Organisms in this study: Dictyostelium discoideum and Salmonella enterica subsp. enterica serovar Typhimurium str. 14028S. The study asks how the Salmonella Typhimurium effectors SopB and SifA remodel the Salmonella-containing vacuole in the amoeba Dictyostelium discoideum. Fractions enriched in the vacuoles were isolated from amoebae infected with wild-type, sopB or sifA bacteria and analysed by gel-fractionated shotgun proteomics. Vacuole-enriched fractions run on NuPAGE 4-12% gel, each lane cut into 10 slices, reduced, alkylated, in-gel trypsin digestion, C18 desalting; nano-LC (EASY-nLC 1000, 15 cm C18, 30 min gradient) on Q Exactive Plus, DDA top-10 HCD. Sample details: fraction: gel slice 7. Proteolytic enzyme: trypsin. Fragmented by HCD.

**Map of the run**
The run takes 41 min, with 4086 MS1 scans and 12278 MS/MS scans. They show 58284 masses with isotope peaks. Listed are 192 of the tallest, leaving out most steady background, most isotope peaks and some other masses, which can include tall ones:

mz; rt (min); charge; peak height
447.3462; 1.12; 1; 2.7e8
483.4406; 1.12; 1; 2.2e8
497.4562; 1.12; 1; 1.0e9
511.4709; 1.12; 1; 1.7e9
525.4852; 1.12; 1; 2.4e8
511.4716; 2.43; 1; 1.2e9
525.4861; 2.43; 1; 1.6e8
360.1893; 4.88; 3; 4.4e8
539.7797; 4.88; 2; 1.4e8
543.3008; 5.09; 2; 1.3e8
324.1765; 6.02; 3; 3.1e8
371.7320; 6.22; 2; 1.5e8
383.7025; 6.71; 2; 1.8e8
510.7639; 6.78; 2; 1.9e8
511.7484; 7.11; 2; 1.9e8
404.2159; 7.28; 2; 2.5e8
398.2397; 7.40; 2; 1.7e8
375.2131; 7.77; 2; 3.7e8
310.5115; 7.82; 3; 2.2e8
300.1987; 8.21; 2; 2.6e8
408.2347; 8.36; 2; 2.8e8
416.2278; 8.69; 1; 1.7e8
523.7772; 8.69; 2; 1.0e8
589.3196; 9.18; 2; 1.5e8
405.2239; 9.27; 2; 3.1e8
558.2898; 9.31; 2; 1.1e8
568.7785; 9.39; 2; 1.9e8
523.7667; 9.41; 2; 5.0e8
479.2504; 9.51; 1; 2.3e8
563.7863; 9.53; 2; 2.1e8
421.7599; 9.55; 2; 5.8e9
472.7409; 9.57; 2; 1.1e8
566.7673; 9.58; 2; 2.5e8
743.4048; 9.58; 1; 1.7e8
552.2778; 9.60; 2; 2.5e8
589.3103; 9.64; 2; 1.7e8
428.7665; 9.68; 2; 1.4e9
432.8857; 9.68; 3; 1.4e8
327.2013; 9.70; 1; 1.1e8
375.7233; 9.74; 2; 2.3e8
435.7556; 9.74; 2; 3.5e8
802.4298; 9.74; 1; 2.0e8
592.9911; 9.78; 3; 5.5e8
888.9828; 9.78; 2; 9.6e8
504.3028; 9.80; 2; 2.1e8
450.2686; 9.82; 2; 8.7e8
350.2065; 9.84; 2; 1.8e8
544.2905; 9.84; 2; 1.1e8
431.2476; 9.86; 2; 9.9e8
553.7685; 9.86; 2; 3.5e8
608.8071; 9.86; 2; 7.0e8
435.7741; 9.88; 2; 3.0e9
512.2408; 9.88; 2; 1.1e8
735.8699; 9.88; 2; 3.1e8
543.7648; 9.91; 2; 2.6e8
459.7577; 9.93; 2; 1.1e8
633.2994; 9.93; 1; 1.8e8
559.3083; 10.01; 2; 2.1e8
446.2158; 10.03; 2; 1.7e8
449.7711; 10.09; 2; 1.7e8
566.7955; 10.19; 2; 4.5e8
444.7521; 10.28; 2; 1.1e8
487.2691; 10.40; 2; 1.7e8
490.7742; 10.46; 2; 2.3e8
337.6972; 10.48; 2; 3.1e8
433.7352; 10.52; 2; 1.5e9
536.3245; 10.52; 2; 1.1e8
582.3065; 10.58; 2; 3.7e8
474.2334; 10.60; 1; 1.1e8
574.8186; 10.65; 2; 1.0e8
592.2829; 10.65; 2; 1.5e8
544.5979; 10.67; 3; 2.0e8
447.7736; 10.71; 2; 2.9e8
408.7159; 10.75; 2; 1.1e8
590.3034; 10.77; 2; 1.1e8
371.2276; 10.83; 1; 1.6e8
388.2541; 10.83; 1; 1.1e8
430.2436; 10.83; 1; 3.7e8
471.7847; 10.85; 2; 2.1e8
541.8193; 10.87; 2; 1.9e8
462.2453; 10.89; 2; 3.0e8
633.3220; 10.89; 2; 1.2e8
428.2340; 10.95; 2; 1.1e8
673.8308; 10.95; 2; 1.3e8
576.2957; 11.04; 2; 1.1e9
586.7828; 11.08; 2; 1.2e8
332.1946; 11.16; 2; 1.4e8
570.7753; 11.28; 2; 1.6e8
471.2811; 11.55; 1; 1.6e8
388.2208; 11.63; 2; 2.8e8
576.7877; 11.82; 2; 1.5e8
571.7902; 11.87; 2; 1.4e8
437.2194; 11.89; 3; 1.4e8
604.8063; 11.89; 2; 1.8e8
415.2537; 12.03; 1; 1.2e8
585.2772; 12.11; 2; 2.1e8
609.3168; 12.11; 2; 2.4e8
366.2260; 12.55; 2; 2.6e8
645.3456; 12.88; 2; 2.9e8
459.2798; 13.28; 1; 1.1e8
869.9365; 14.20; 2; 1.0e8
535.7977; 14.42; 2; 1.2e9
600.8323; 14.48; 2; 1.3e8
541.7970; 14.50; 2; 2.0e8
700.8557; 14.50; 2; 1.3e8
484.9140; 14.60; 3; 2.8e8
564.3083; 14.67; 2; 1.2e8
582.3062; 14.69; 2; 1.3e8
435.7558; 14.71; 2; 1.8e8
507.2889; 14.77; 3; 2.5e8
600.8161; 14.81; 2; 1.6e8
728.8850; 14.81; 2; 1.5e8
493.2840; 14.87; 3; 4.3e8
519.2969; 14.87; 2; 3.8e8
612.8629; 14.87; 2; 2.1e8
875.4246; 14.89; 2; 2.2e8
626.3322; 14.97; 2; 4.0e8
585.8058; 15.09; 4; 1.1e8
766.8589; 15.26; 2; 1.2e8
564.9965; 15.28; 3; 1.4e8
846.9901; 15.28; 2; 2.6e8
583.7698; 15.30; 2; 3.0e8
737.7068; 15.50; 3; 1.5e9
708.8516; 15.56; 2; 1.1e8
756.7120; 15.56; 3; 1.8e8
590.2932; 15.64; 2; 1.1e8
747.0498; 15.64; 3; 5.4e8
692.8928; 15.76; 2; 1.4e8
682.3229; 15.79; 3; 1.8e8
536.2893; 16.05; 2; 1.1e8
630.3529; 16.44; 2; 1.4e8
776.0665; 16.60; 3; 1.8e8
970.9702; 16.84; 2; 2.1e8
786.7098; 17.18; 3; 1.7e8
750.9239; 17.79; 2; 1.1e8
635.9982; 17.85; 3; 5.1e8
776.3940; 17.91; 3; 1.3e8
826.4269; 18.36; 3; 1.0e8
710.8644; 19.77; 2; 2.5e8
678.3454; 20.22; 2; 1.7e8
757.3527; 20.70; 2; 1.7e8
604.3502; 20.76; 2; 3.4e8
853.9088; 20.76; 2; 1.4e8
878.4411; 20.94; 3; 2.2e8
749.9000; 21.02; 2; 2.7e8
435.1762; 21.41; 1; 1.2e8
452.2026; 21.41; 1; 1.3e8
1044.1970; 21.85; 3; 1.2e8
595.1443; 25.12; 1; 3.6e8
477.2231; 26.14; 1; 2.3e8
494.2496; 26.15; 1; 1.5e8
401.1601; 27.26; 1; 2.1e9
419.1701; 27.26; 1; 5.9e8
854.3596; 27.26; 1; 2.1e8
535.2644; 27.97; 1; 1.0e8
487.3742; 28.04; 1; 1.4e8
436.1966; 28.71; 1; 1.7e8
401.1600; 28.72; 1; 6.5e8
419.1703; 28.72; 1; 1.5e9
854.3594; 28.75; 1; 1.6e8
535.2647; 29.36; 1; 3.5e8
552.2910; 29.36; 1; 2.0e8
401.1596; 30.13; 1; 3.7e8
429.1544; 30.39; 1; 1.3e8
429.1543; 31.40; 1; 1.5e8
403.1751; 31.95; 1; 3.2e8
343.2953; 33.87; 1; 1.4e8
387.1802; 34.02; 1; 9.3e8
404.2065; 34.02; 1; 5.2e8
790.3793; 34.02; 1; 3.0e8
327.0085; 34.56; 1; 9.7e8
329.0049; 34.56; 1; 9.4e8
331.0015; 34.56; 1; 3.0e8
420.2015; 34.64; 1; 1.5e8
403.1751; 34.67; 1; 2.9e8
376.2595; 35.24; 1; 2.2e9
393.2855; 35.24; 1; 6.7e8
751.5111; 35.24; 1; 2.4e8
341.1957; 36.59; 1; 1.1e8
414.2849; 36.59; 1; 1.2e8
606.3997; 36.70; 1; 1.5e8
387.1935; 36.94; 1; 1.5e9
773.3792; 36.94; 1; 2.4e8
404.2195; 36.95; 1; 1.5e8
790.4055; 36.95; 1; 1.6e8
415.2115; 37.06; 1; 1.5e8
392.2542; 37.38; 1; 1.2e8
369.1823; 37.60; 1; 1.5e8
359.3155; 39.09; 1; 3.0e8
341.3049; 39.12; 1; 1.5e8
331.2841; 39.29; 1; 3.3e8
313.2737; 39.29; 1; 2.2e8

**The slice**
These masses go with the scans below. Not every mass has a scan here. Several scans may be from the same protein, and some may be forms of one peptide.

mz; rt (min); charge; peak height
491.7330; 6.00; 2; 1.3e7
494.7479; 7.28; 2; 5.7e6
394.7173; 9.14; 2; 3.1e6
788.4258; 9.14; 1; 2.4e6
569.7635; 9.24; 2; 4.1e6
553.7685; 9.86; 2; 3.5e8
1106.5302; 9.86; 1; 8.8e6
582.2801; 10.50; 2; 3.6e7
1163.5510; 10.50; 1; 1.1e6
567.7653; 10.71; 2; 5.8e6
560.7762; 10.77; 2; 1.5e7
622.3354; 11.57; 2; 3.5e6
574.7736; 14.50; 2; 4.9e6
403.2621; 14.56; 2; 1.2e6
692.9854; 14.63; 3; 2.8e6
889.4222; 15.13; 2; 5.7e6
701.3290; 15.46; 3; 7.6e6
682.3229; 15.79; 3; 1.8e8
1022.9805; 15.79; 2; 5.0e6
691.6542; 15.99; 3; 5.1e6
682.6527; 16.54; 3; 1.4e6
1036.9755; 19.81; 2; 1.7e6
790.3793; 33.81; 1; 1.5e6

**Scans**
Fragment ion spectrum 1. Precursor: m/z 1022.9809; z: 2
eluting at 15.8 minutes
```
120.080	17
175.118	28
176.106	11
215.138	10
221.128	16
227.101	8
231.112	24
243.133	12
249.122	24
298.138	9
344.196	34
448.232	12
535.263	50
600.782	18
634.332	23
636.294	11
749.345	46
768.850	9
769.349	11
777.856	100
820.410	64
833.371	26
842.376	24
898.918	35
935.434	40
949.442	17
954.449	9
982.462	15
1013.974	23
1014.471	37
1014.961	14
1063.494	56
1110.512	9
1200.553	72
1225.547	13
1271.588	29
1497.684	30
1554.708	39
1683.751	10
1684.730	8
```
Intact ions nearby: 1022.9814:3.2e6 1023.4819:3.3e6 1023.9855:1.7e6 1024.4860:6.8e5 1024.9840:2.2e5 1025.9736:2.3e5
Top candidate: FTLEGPEAHQDWVSC[Carbamidomethyl]IR (99%)
Source protein: Small ribosomal subunit protein RACK1 (gpbB, P46800)
Fragment assignments: imm. F = 120.08, y1 = 175.12, internal-TL = 215.14, a2 = 221.13, internal-PE = 227.10, b2-H2O = 231.11, internal-LE = 243.13, b2 = 249.12, internal-PEA = 298.14, b3-H2O = 344.20, y3 = 448.23, y4 = 535.26, y9(2+) = 600.78, y5 = 634.33, y10(2+) = 636.29, y12(2+) = 749.35, y13-H2O(2+) = 768.85, y13-NH3(2+) = 769.35, y13(2+) = 777.86, y6 = 820.41, y14-H2O(2+) = 833.37, y14(2+) = 842.38, y15(2+) = 898.92, y7 = 935.43, y16(2+) = 949.44, b9 = 982.46, p-H2O(2+) = 1013.97, p-NH3(2+) = 1014.47, y8 = 1063.49, b10 = 1110.51, y9 = 1200.55, b11 = 1225.55, y10 = 1271.59, y12 = 1497.68, y13 = 1554.71, y14 = 1683.75

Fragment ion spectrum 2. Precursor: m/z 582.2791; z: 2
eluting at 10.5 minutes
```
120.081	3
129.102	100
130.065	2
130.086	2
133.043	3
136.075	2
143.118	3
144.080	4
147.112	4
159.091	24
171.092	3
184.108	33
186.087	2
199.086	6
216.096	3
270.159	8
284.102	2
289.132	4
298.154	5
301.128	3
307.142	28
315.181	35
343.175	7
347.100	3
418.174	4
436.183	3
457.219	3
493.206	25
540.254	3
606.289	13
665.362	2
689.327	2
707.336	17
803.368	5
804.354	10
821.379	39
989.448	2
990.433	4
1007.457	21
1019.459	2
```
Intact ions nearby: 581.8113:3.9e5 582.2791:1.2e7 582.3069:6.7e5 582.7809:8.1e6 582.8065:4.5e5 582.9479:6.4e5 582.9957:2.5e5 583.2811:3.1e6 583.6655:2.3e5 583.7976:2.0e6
Top candidate: [Carbamidomethyl]-VWNTLGEC[Carbamidomethyl]K (85%)
Source protein: Small ribosomal subunit protein RACK1 (gpbB, P46800)
Fragment assignments: a1 = 129.10, y1-NH3 = 130.09, imm. C(cam) = 133.04, y1 = 147.11, imm. W = 159.09, internal-NT = 216.10, y2-H2O = 289.13, internal-WN = 301.13, y2 = 307.14, a2 = 315.18, b2 = 343.18, internal-GEC[Carbamidomethyl] = 347.10, y3-H2O = 418.17, y3 = 436.18, b3 = 457.22, y4 = 493.21, b4-H2O = 540.25, y5 = 606.29, y6-H2O = 689.33, y6 = 707.34, y7-H2O = 803.37, y7-NH3 = 804.35, y7 = 821.38, y8-H2O = 989.45, y8-NH3 = 990.43, y8 = 1007.46

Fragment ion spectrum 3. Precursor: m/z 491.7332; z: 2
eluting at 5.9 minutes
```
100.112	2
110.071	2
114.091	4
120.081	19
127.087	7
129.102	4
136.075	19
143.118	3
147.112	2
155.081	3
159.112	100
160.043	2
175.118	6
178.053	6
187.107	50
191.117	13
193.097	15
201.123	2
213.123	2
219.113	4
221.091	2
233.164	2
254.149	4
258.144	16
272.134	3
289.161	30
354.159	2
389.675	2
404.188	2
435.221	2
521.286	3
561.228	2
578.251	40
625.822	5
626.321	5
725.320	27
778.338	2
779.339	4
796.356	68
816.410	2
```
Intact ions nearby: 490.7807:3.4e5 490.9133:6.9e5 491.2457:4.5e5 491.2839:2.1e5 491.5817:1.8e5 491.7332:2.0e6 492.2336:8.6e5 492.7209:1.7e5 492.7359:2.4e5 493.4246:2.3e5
Top candidate: SVAFSSDNR (99%)
Source protein: Small ribosomal subunit protein RACK1 (gpbB, P46800)
Fragment assignments: imm. F = 120.08, a2 = 159.11, y1 = 175.12, b2 = 187.11, internal-AF-CO = 191.12, internal-AF = 219.11, b3 = 258.14, y2-NH3 = 272.13, y2 = 289.16, y6-H2O(2+) = 354.16, y7-H2O(2+) = 389.68, y3 = 404.19, y5-NH3 = 561.23, y5 = 578.25, y6 = 725.32, y7-H2O = 778.34, y7 = 796.36

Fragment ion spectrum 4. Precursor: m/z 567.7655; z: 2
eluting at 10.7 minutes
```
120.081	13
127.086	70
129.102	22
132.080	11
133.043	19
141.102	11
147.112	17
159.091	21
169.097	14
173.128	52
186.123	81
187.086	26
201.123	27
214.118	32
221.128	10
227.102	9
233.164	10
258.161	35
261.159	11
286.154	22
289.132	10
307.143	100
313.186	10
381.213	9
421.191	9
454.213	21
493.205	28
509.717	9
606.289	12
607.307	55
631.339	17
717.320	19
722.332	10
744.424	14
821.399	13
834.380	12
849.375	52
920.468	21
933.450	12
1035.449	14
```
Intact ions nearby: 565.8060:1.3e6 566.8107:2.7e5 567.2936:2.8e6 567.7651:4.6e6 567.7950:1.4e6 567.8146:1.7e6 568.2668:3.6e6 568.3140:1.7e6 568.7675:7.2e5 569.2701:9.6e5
Against scan 2, this peptide measures about 29.03 Da lighter. Recurring here: that scan's y1, y2, y4 and y5.
Top candidate: VWNT[Formyl]LGEC[Carbamidomethyl]K (90%)
Source protein: Small ribosomal subunit protein RACK1 (gpbB, P46800)
Fragment assignments: y1-H2O = 129.10, imm. C(cam) = 133.04, y1 = 147.11, imm. W = 159.09, a2 = 258.16, b2 = 286.15, y2-H2O = 289.13, y2 = 307.14, y4 = 493.21, y8-NH3(2+) = 509.72, y5 = 606.29, y6-H2O = 717.32, y7 = 849.38, y8 = 1035.45

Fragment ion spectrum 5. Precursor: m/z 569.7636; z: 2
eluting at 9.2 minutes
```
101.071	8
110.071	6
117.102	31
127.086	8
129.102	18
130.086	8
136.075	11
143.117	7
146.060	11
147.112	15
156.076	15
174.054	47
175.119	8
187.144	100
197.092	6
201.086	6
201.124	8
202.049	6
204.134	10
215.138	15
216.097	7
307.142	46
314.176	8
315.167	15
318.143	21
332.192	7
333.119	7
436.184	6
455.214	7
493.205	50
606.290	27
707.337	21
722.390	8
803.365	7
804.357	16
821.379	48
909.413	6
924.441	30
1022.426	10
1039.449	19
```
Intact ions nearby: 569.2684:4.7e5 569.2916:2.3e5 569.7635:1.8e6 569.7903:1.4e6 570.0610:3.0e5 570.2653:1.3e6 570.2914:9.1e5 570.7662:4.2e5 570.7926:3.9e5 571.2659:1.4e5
Against scan 2, this peptide measures about 25.03 Da lighter. Recurring here: that scan's y1, y2, y3, y4, y5, y6 and y7. Shifted by that mass: that scan's b2 to 318.14.
Top candidate: VW[Dioxidation]NTLGEC[Carbamidomethyl]K (90%)
Source protein: Small ribosomal subunit protein RACK1 (gpbB, P46800)
Fragment assignments: y1-H2O = 129.10, y1-NH3 = 130.09, y1 = 147.11, internal-TL-CO = 187.14, internal-TL = 215.14, internal-NT = 216.10, y2 = 307.14, b2 = 318.14, internal-W[Dioxidation]N = 333.12, y3 = 436.18, y4 = 493.21, y5 = 606.29, y6 = 707.34, y7-H2O = 803.37, y7-NH3 = 804.36, y7 = 821.38, y8-NH3 = 1022.43, y8 = 1039.45

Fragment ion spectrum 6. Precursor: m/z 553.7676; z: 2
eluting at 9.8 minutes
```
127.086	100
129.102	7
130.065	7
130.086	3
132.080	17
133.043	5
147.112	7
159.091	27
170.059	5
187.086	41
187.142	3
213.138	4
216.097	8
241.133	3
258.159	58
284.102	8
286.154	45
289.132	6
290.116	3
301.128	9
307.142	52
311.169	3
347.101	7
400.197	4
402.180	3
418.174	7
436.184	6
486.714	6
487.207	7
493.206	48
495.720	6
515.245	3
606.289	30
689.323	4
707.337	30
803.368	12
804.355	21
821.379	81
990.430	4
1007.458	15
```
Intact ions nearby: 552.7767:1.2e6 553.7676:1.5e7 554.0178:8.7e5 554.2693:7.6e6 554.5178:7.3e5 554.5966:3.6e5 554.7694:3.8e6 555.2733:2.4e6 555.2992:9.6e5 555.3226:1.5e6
Relative to scan 2, this peptide measures about 57.02 Da lighter. Recurring here: scan 2's y1, y2, y3, y4, y5, y6, y7 and y8. Shifted by that mass: scan 2's b2 to 286.15, b3 to 400.20.
Top candidate: VWNTLGEC[Carbamidomethyl]K (99%)
Source protein: Small ribosomal subunit protein RACK1 (gpbB, P46800)
Fragment assignments: y1-H2O = 129.10, y1-NH3 = 130.09, imm. C(cam) = 133.04, y1 = 147.11, imm. W = 159.09, internal-NT = 216.10, a2 = 258.16, b2 = 286.15, y2-H2O = 289.13, y2-NH3 = 290.12, internal-WN = 301.13, y2 = 307.14, internal-GEC[Carbamidomethyl] = 347.10, b3 = 400.20, y3-H2O = 418.17, y3 = 436.18, y4 = 493.21, y8-NH3(2+) = 495.72, y5 = 606.29, y6-H2O = 689.32, y6 = 707.34, y7-H2O = 803.37, y7-NH3 = 804.36, y7 = 821.38, y8-NH3 = 990.43, y8 = 1007.46

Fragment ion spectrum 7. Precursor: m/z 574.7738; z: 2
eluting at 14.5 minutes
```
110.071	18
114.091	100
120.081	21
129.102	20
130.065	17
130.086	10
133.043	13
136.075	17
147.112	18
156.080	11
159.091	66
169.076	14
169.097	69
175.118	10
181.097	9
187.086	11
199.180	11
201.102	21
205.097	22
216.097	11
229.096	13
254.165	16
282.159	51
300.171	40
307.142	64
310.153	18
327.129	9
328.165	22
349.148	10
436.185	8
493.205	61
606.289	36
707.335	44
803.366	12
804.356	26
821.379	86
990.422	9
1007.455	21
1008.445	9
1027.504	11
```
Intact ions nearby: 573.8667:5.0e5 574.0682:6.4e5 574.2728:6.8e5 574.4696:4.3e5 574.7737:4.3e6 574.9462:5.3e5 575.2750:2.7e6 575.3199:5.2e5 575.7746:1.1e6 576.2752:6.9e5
Compared with scan 2, this peptide measures about 15.01 Da lighter. Recurring here: scan 2's y1, y2, y3, y4, y5, y6, y7 and y8. Shifted by that mass: scan 2's b2 to 328.17.
Top candidate: [Acetyl]-VWNTLGEC[Carbamidomethyl]K (75%)
Source protein: Small ribosomal subunit protein RACK1 (gpbB, P46800), if the peptide is right
Fragment assignments: a1 = 114.09, y1-H2O = 129.10, y1-NH3 = 130.09, imm. C(cam) = 133.04, y1 = 147.11, imm. W = 159.09, internal-NT = 216.10, a2 = 300.17, y2 = 307.14, b2-H2O = 310.15, b2 = 328.17, y3 = 436.19, y4 = 493.21, y5 = 606.29, y6 = 707.34, y7-H2O = 803.37, y7-NH3 = 804.36, y7 = 821.38, y8-NH3 = 990.42, y8 = 1007.46

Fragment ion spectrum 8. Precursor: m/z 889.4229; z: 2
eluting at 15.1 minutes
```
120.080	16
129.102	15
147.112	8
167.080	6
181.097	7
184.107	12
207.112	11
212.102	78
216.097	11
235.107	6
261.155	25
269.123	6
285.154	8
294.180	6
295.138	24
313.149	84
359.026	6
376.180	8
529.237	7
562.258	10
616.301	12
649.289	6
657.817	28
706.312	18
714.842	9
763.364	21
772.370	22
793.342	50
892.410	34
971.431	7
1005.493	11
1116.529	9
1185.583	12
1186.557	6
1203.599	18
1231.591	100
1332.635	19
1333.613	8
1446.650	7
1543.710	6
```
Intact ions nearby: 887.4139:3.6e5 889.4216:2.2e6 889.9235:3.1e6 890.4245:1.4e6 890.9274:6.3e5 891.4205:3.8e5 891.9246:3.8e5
Top candidate: FSPNTPT[Formyl]IVSGSWDNK (85%)
Source protein: Small ribosomal subunit protein RACK1 (gpbB, P46800)
Fragment assignments: imm. F = 120.08, y1-H2O = 129.10, y1 = 147.11, internal-PN-CO = 184.11, a2 = 207.11, internal-PN = 212.10, internal-NT = 216.10, b2 = 235.11, y2 = 261.16, internal-PNT-H2O = 295.14, internal-PNT = 313.15, y3 = 376.18, b5-H2O = 529.24, y4 = 562.26, y11(2+) = 616.30, y5 = 649.29, y12-H2O(2+) = 657.82, y6 = 706.31, y13-H2O(2+) = 714.84, y14-H2O(2+) = 763.36, y14(2+) = 772.37, y7 = 793.34, y8 = 892.41, y9 = 1005.49, y10-H2O = 1116.53, y11 = 1231.59, y12 = 1332.64

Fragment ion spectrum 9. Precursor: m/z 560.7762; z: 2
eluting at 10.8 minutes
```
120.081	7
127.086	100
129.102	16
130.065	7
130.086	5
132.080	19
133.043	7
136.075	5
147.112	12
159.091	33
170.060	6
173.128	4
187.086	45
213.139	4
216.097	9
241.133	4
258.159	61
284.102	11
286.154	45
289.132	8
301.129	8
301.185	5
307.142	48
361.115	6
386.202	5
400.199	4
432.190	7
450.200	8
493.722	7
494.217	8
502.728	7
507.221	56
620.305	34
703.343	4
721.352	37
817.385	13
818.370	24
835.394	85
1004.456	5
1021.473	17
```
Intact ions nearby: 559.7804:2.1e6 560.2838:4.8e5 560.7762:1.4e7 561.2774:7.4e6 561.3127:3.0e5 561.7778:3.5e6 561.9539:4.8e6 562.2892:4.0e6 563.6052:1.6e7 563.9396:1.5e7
Against scan 6, the neutral mass is about 14.02 Da heavier. Recurring here: that scan's b2, b3, y1 and y2. Shifted by that mass: scan 6's y3 to 450.20, y4 to 507.22, y5 to 620.31, y6 to 721.35, y7 to 835.39.
Top candidate: VWNTLGE[Methyl]C[Carbamidomethyl]K (90%)
Source protein: Small ribosomal subunit protein RACK1 (gpbB, P46800)
Fragment assignments: y1-H2O = 129.10, y1-NH3 = 130.09, imm. C(cam) = 133.04, y1 = 147.11, imm. W = 159.09, internal-NT = 216.10, a2 = 258.16, b2 = 286.15, y2-H2O = 289.13, internal-WN = 301.13, y2 = 307.14, internal-GE[Methyl]C[Carbamidomethyl] = 361.12, internal-NTLG = 386.20, b3 = 400.20, y3-H2O = 432.19, y3 = 450.20, y8-NH3(2+) = 502.73, y4 = 507.22, y5 = 620.31, y6-H2O = 703.34, y6 = 721.35, y7-H2O = 817.39, y7-NH3 = 818.37, y7 = 835.39, y8-NH3 = 1004.46, y8 = 1021.47

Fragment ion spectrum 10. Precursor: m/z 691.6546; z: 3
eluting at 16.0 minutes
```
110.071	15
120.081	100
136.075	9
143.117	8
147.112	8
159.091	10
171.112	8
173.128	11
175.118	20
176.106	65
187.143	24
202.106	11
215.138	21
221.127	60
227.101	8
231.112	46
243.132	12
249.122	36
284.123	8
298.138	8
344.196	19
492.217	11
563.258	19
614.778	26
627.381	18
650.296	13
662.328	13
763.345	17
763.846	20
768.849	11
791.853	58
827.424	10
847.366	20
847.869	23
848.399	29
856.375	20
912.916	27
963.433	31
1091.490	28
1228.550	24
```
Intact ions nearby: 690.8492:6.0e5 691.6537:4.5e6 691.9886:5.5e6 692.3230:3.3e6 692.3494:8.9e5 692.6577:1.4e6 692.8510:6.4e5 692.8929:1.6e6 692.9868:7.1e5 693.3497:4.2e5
Against scan 1, the neutral mass is about 27.99 Da heavier. Shared peaks include that scan's b2 and y1. Moved by the same mass: scan 1's y4 to 563.26, y5 to 662.33, y6 to 848.40, y7 to 963.43, y8 to 1091.49.
Top candidate: FTLEGPEAHQDWVS[Formyl]C[Carbamidomethyl]IR (90%)
Source protein: Small ribosomal subunit protein RACK1 (gpbB, P46800)
Fragment assignments: imm. H = 110.07, imm. F = 120.08, imm. W = 159.09, y1 = 175.12, internal-TL-CO = 187.14, internal-TL = 215.14, a2 = 221.13, internal-PE = 227.10, b2-H2O = 231.11, internal-LE = 243.13, b2 = 249.12, internal-EGP = 284.12, internal-PEA = 298.14, b3-H2O = 344.20, y4 = 563.26, y9(2+) = 614.78, y10(2+) = 650.30, y5 = 662.33, y12(2+) = 763.35, y12(2+)+i = 763.85, y13(2+) = 791.85, y14-H2O(2+) = 847.37, y14-NH3(2+) = 847.87, y6 = 848.40, y14(2+) = 856.38, y15(2+) = 912.92, y7 = 963.43, y8 = 1091.49, y9 = 1228.55

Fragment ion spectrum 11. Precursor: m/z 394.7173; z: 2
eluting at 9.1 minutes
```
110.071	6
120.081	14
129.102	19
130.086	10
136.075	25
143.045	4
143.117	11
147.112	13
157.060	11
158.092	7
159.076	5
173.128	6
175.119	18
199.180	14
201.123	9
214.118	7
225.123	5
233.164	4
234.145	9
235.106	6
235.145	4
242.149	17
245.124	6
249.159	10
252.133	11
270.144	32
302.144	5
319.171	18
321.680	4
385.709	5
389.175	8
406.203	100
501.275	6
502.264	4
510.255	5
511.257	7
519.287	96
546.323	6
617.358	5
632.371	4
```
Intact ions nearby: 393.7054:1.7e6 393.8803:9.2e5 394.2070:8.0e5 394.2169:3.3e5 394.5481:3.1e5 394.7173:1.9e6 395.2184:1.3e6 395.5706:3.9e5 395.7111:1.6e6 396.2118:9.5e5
Top candidate: [Formyl]-QIISGSR (90%)
Source protein: Small ribosomal subunit protein RACK1 (gpbB, P46800)
Fragment assignments: b1 = 157.06, y1-NH3 = 158.09, internal-IS-CO = 173.13, y1 = 175.12, internal-IS = 201.12, a2 = 242.15, y2-NH3 = 245.12, b2-H2O = 252.13, b2 = 270.14, y3-NH3 = 302.14, y3 = 319.17, p-H2O(2+) = 385.71, y4-NH3 = 389.18, y4 = 406.20, y5-H2O = 501.28, y5-NH3 = 502.26, b5-NH3 = 510.26, y5 = 519.29, y6 = 632.37

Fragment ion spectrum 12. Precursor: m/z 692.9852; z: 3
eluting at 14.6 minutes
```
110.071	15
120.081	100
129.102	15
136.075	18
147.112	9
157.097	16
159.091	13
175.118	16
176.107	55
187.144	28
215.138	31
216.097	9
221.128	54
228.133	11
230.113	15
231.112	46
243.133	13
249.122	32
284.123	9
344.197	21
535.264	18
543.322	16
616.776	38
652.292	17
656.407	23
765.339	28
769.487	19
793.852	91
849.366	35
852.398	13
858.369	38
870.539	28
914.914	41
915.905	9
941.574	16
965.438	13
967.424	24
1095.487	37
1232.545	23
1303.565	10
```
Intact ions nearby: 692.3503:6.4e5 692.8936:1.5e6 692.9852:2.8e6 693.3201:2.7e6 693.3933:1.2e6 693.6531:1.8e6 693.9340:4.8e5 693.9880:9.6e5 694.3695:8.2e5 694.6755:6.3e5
Compared with scan 1, this peptide measures about 31.99 Da heavier. The peaks in common include scan 1's b2, y1 and y4. Moved by the same mass, divided by the ion's charge: scan 1's y6 to 852.40, y7 to 967.42, y8 to 1095.49, y9 to 1232.55, y9(2+) to 616.78.
Top candidate: FTLEGPEAHQDW[Dioxidation]VSC[Carbamidomethyl]IR (90%)
Source protein: Small ribosomal subunit protein RACK1 (gpbB, P46800)
Fragment assignments: imm. H = 110.07, imm. F = 120.08, imm. W = 159.09, y1 = 175.12, internal-TL-CO = 187.14, internal-TL = 215.14, a2 = 221.13, b2-H2O = 231.11, internal-LE = 243.13, b2 = 249.12, internal-EGP = 284.12, b3-H2O = 344.20, y4 = 535.26, y9(2+) = 616.78, y10(2+) = 652.29, y12(2+) = 765.34, y13(2+) = 793.85, y14-H2O(2+) = 849.37, y6 = 852.40, y14(2+) = 858.37, y15(2+) = 914.91, y16(2+) = 965.44, y7 = 967.42, y8 = 1095.49, y9 = 1232.55, y10 = 1303.57

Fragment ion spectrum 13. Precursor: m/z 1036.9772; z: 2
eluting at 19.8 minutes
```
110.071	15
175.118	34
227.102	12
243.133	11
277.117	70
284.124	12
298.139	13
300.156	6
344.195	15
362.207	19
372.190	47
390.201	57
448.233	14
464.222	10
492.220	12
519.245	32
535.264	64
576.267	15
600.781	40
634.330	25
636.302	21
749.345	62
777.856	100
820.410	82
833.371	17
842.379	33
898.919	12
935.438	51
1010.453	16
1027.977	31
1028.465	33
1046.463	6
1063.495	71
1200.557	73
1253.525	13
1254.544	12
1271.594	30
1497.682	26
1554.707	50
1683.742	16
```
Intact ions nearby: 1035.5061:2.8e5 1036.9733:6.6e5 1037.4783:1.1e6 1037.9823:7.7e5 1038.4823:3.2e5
Relative to scan 1, this peptide measures about 27.99 Da heavier. The peaks in common include that scan's y10(2+), y12, y12(2+), y13, y13(2+), y14, y14(2+) and y15(2+). Shifted by that mass: that scan's b2 to 277.12, b9 to 1010.45.
Top candidate: [Formyl]-FTLEGPEAHQDWVSC[Carbamidomethyl]IR (65%) or FT[Formyl]LEGPEAHQDWVSC[Carbamidomethyl]IR (20%)
Source protein: Small ribosomal subunit protein RACK1 (gpbB, P46800)
Fragment assignments for the leading candidate: imm. H = 110.07, y1 = 175.12, internal-PE = 227.10, internal-LE = 243.13, b2 = 277.12, internal-EGP = 284.12, internal-PEA = 298.14, internal-LEG = 300.16, a3 = 362.21, b3-H2O = 372.19, b3 = 390.20, y3 = 448.23, b4 = 519.25, y4 = 535.26, b5 = 576.27, y9(2+) = 600.78, y5 = 634.33, y10(2+) = 636.30, y12(2+) = 749.35, y13(2+) = 777.86, y6 = 820.41, y14-H2O(2+) = 833.37, y14(2+) = 842.38, y15(2+) = 898.92, y7 = 935.44, b9 = 1010.45, p-H2O(2+) = 1027.98, p-NH3(2+) = 1028.47, y8-NH3 = 1046.46, y8 = 1063.50, y9 = 1200.56, y10 = 1271.59, y12 = 1497.68, y13 = 1554.71, y14 = 1683.74

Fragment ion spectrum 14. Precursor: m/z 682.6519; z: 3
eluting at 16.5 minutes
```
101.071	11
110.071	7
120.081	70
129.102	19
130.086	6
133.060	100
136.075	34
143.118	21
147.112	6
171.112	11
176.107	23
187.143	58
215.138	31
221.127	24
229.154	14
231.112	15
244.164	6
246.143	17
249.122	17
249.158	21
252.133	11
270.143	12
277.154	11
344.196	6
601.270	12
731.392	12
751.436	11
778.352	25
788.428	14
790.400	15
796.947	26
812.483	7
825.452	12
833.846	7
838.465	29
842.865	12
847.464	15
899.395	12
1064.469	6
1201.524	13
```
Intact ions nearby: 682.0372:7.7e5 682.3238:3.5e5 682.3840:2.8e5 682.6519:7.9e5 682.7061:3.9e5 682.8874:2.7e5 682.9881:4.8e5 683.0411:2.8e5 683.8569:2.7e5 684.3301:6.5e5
Compared with scan 1, this peptide measures about 0.99 Da heavier. The peaks in common include that scan's b2. Shifted by that mass, divided by the ion's charge: that scan's y8 to 1064.47, y9 to 1201.52, y9(2+) to 601.27, y13(2+) to 778.35, y14(2+) to 842.87.
Top candidate: FTLEGPEAHQ[Deamidated]DWVSC[Carbamidomethyl]IR (80%)
Source protein: Small ribosomal subunit protein RACK1 (gpbB, P46800), if the peptide is right
Fragment assignments: imm. H = 110.07, imm. F = 120.08, a2 = 221.13, b2-H2O = 231.11, b2 = 249.12, b3-H2O = 344.20, y9(2+) = 601.27, y13(2+) = 778.35, y14-H2O(2+) = 833.85, y14(2+) = 842.87, y15(2+) = 899.40, y8 = 1064.47, y9 = 1201.52

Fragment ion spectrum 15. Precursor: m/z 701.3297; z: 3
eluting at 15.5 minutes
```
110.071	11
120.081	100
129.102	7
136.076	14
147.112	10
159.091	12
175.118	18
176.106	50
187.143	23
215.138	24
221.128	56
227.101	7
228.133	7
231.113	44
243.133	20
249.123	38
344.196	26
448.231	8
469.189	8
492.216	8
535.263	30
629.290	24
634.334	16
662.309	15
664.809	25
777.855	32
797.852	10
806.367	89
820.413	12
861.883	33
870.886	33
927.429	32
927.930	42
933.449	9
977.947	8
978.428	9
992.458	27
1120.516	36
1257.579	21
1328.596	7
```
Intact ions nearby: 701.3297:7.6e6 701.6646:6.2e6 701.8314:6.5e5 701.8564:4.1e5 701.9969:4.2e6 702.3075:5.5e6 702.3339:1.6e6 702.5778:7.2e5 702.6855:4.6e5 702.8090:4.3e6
Relative to scan 1, this peptide measures about 57.02 Da heavier. The peaks in common include scan 1's b2, y1, y3, y4, y5 and y6. Moved by the same mass, divided by the ion's charge: scan 1's y7 to 992.46, y8 to 1120.52, y9 to 1257.58, y9(2+) to 629.29, y10(2+) to 664.81.
Top candidate: FTLEGPEAHQD[Carbamidomethyl]WVSC[Carbamidomethyl]IR (90%)
Source protein: Small ribosomal subunit protein RACK1 (gpbB, P46800)
Fragment assignments: imm. H = 110.07, imm. F = 120.08, imm. W = 159.09, y1 = 175.12, internal-TL-CO = 187.14, internal-TL = 215.14, a2 = 221.13, internal-PE = 227.10, b2-H2O = 231.11, internal-LE = 243.13, b2 = 249.12, b3-H2O = 344.20, y3 = 448.23, y4 = 535.26, y9(2+) = 629.29, y5 = 634.33, y10(2+) = 664.81, y12(2+) = 777.86, y13-NH3(2+) = 797.85, y13(2+) = 806.37, y6 = 820.41, y14-H2O(2+) = 861.88, y14(2+) = 870.89, y15(2+) = 927.43, y15(2+)+i = 927.93, y16(2+) = 977.95, y7 = 992.46, y8 = 1120.52, y9 = 1257.58

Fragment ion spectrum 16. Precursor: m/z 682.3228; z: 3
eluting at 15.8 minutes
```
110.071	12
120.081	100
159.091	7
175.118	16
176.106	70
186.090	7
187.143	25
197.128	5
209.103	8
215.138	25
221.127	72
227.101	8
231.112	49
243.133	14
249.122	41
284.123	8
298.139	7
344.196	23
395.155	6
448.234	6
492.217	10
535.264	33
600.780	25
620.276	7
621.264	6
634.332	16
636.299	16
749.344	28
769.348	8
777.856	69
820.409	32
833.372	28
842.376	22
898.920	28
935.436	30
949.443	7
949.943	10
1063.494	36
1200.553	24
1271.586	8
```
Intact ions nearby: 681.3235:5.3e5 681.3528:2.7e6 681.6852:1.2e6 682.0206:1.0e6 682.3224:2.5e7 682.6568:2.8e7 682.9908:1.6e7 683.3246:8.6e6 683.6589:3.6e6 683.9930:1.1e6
Same neutral mass as scan 1, in a different charge state and at about the same time. Shared peaks include that scan's y9(2+), y10, y10(2+), y12(2+), y13(2+), y14(2+), y15(2+) and y16(2+).
Top candidate: FTLEGPEAHQDWVSC[Carbamidomethyl]IR (99%)
Source protein: Small ribosomal subunit protein RACK1 (gpbB, P46800)
Fragment assignments: imm. H = 110.07, imm. F = 120.08, imm. W = 159.09, y1 = 175.12, internal-TL-CO = 187.14, internal-TL-H2O = 197.13, internal-AH = 209.10, internal-TL = 215.14, a2 = 221.13, internal-PE = 227.10, b2-H2O = 231.11, internal-LE = 243.13, b2 = 249.12, internal-EGP = 284.12, internal-PEA = 298.14, b3-H2O = 344.20, y3 = 448.23, y4 = 535.26, y9(2+) = 600.78, y5 = 634.33, y10(2+) = 636.30, y12(2+) = 749.34, y13-NH3(2+) = 769.35, y13(2+) = 777.86, y6 = 820.41, y14-H2O(2+) = 833.37, y14(2+) = 842.38, y15(2+) = 898.92, y7 = 935.44, y16(2+) = 949.44, y16(2+)+i = 949.94, y8 = 1063.49, y9 = 1200.55, y10 = 1271.59

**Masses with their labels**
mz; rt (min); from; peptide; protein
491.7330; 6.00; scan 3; SVAFSSDNR; gpbB
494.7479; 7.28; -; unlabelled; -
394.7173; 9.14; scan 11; [Formyl]-QIISGSR; gpbB
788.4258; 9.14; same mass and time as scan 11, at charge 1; [Formyl]-QIISGSR; gpbB
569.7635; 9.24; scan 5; VW[Dioxidation]NTLGEC[Carbamidomethyl]K; gpbB
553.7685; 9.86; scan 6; VWNTLGEC[Carbamidomethyl]K; gpbB
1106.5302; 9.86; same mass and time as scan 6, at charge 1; VWNTLGEC[Carbamidomethyl]K; gpbB
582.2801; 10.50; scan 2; [Carbamidomethyl]-VWNTLGEC[Carbamidomethyl]K; gpbB
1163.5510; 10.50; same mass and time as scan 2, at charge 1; [Carbamidomethyl]-VWNTLGEC[Carbamidomethyl]K; gpbB
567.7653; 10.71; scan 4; VWNT[Formyl]LGEC[Carbamidomethyl]K; gpbB
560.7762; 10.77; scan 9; VWNTLGE[Methyl]C[Carbamidomethyl]K; gpbB
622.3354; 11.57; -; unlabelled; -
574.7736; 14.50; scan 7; [Acetyl]-VWNTLGEC[Carbamidomethyl]K (uncertain); gpbB, if the peptide is right
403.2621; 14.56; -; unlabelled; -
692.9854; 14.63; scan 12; FTLEGPEAHQDW[Dioxidation]VSC[Carbamidomethyl]IR; gpbB
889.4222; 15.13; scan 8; FSPNTPT[Formyl]IVSGSWDNK; gpbB
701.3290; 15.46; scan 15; FTLEGPEAHQD[Carbamidomethyl]WVSC[Carbamidomethyl]IR; gpbB
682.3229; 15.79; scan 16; FTLEGPEAHQDWVSC[Carbamidomethyl]IR; gpbB
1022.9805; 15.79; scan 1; FTLEGPEAHQDWVSC[Carbamidomethyl]IR; gpbB
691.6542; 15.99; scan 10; FTLEGPEAHQDWVS[Formyl]C[Carbamidomethyl]IR; gpbB
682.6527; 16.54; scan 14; FTLEGPEAHQ[Deamidated]DWVSC[Carbamidomethyl]IR (uncertain); gpbB, if the peptide is right
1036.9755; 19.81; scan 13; [Formyl]-FTLEGPEAHQDWVSC[Carbamidomethyl]IR (site uncertain); gpbB
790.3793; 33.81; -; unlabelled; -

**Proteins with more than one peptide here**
- Scans 1, 2, 3, 4, 5, 6, 8, 9, 10, 11, 12, 13, 15 and 16: 5 peptides of Small ribosomal subunit protein RACK1 (gpbB, P46800). These scans cover residues 117-132 and 138-179 of its 329 residues. Scans 7 and 14 may belong here too.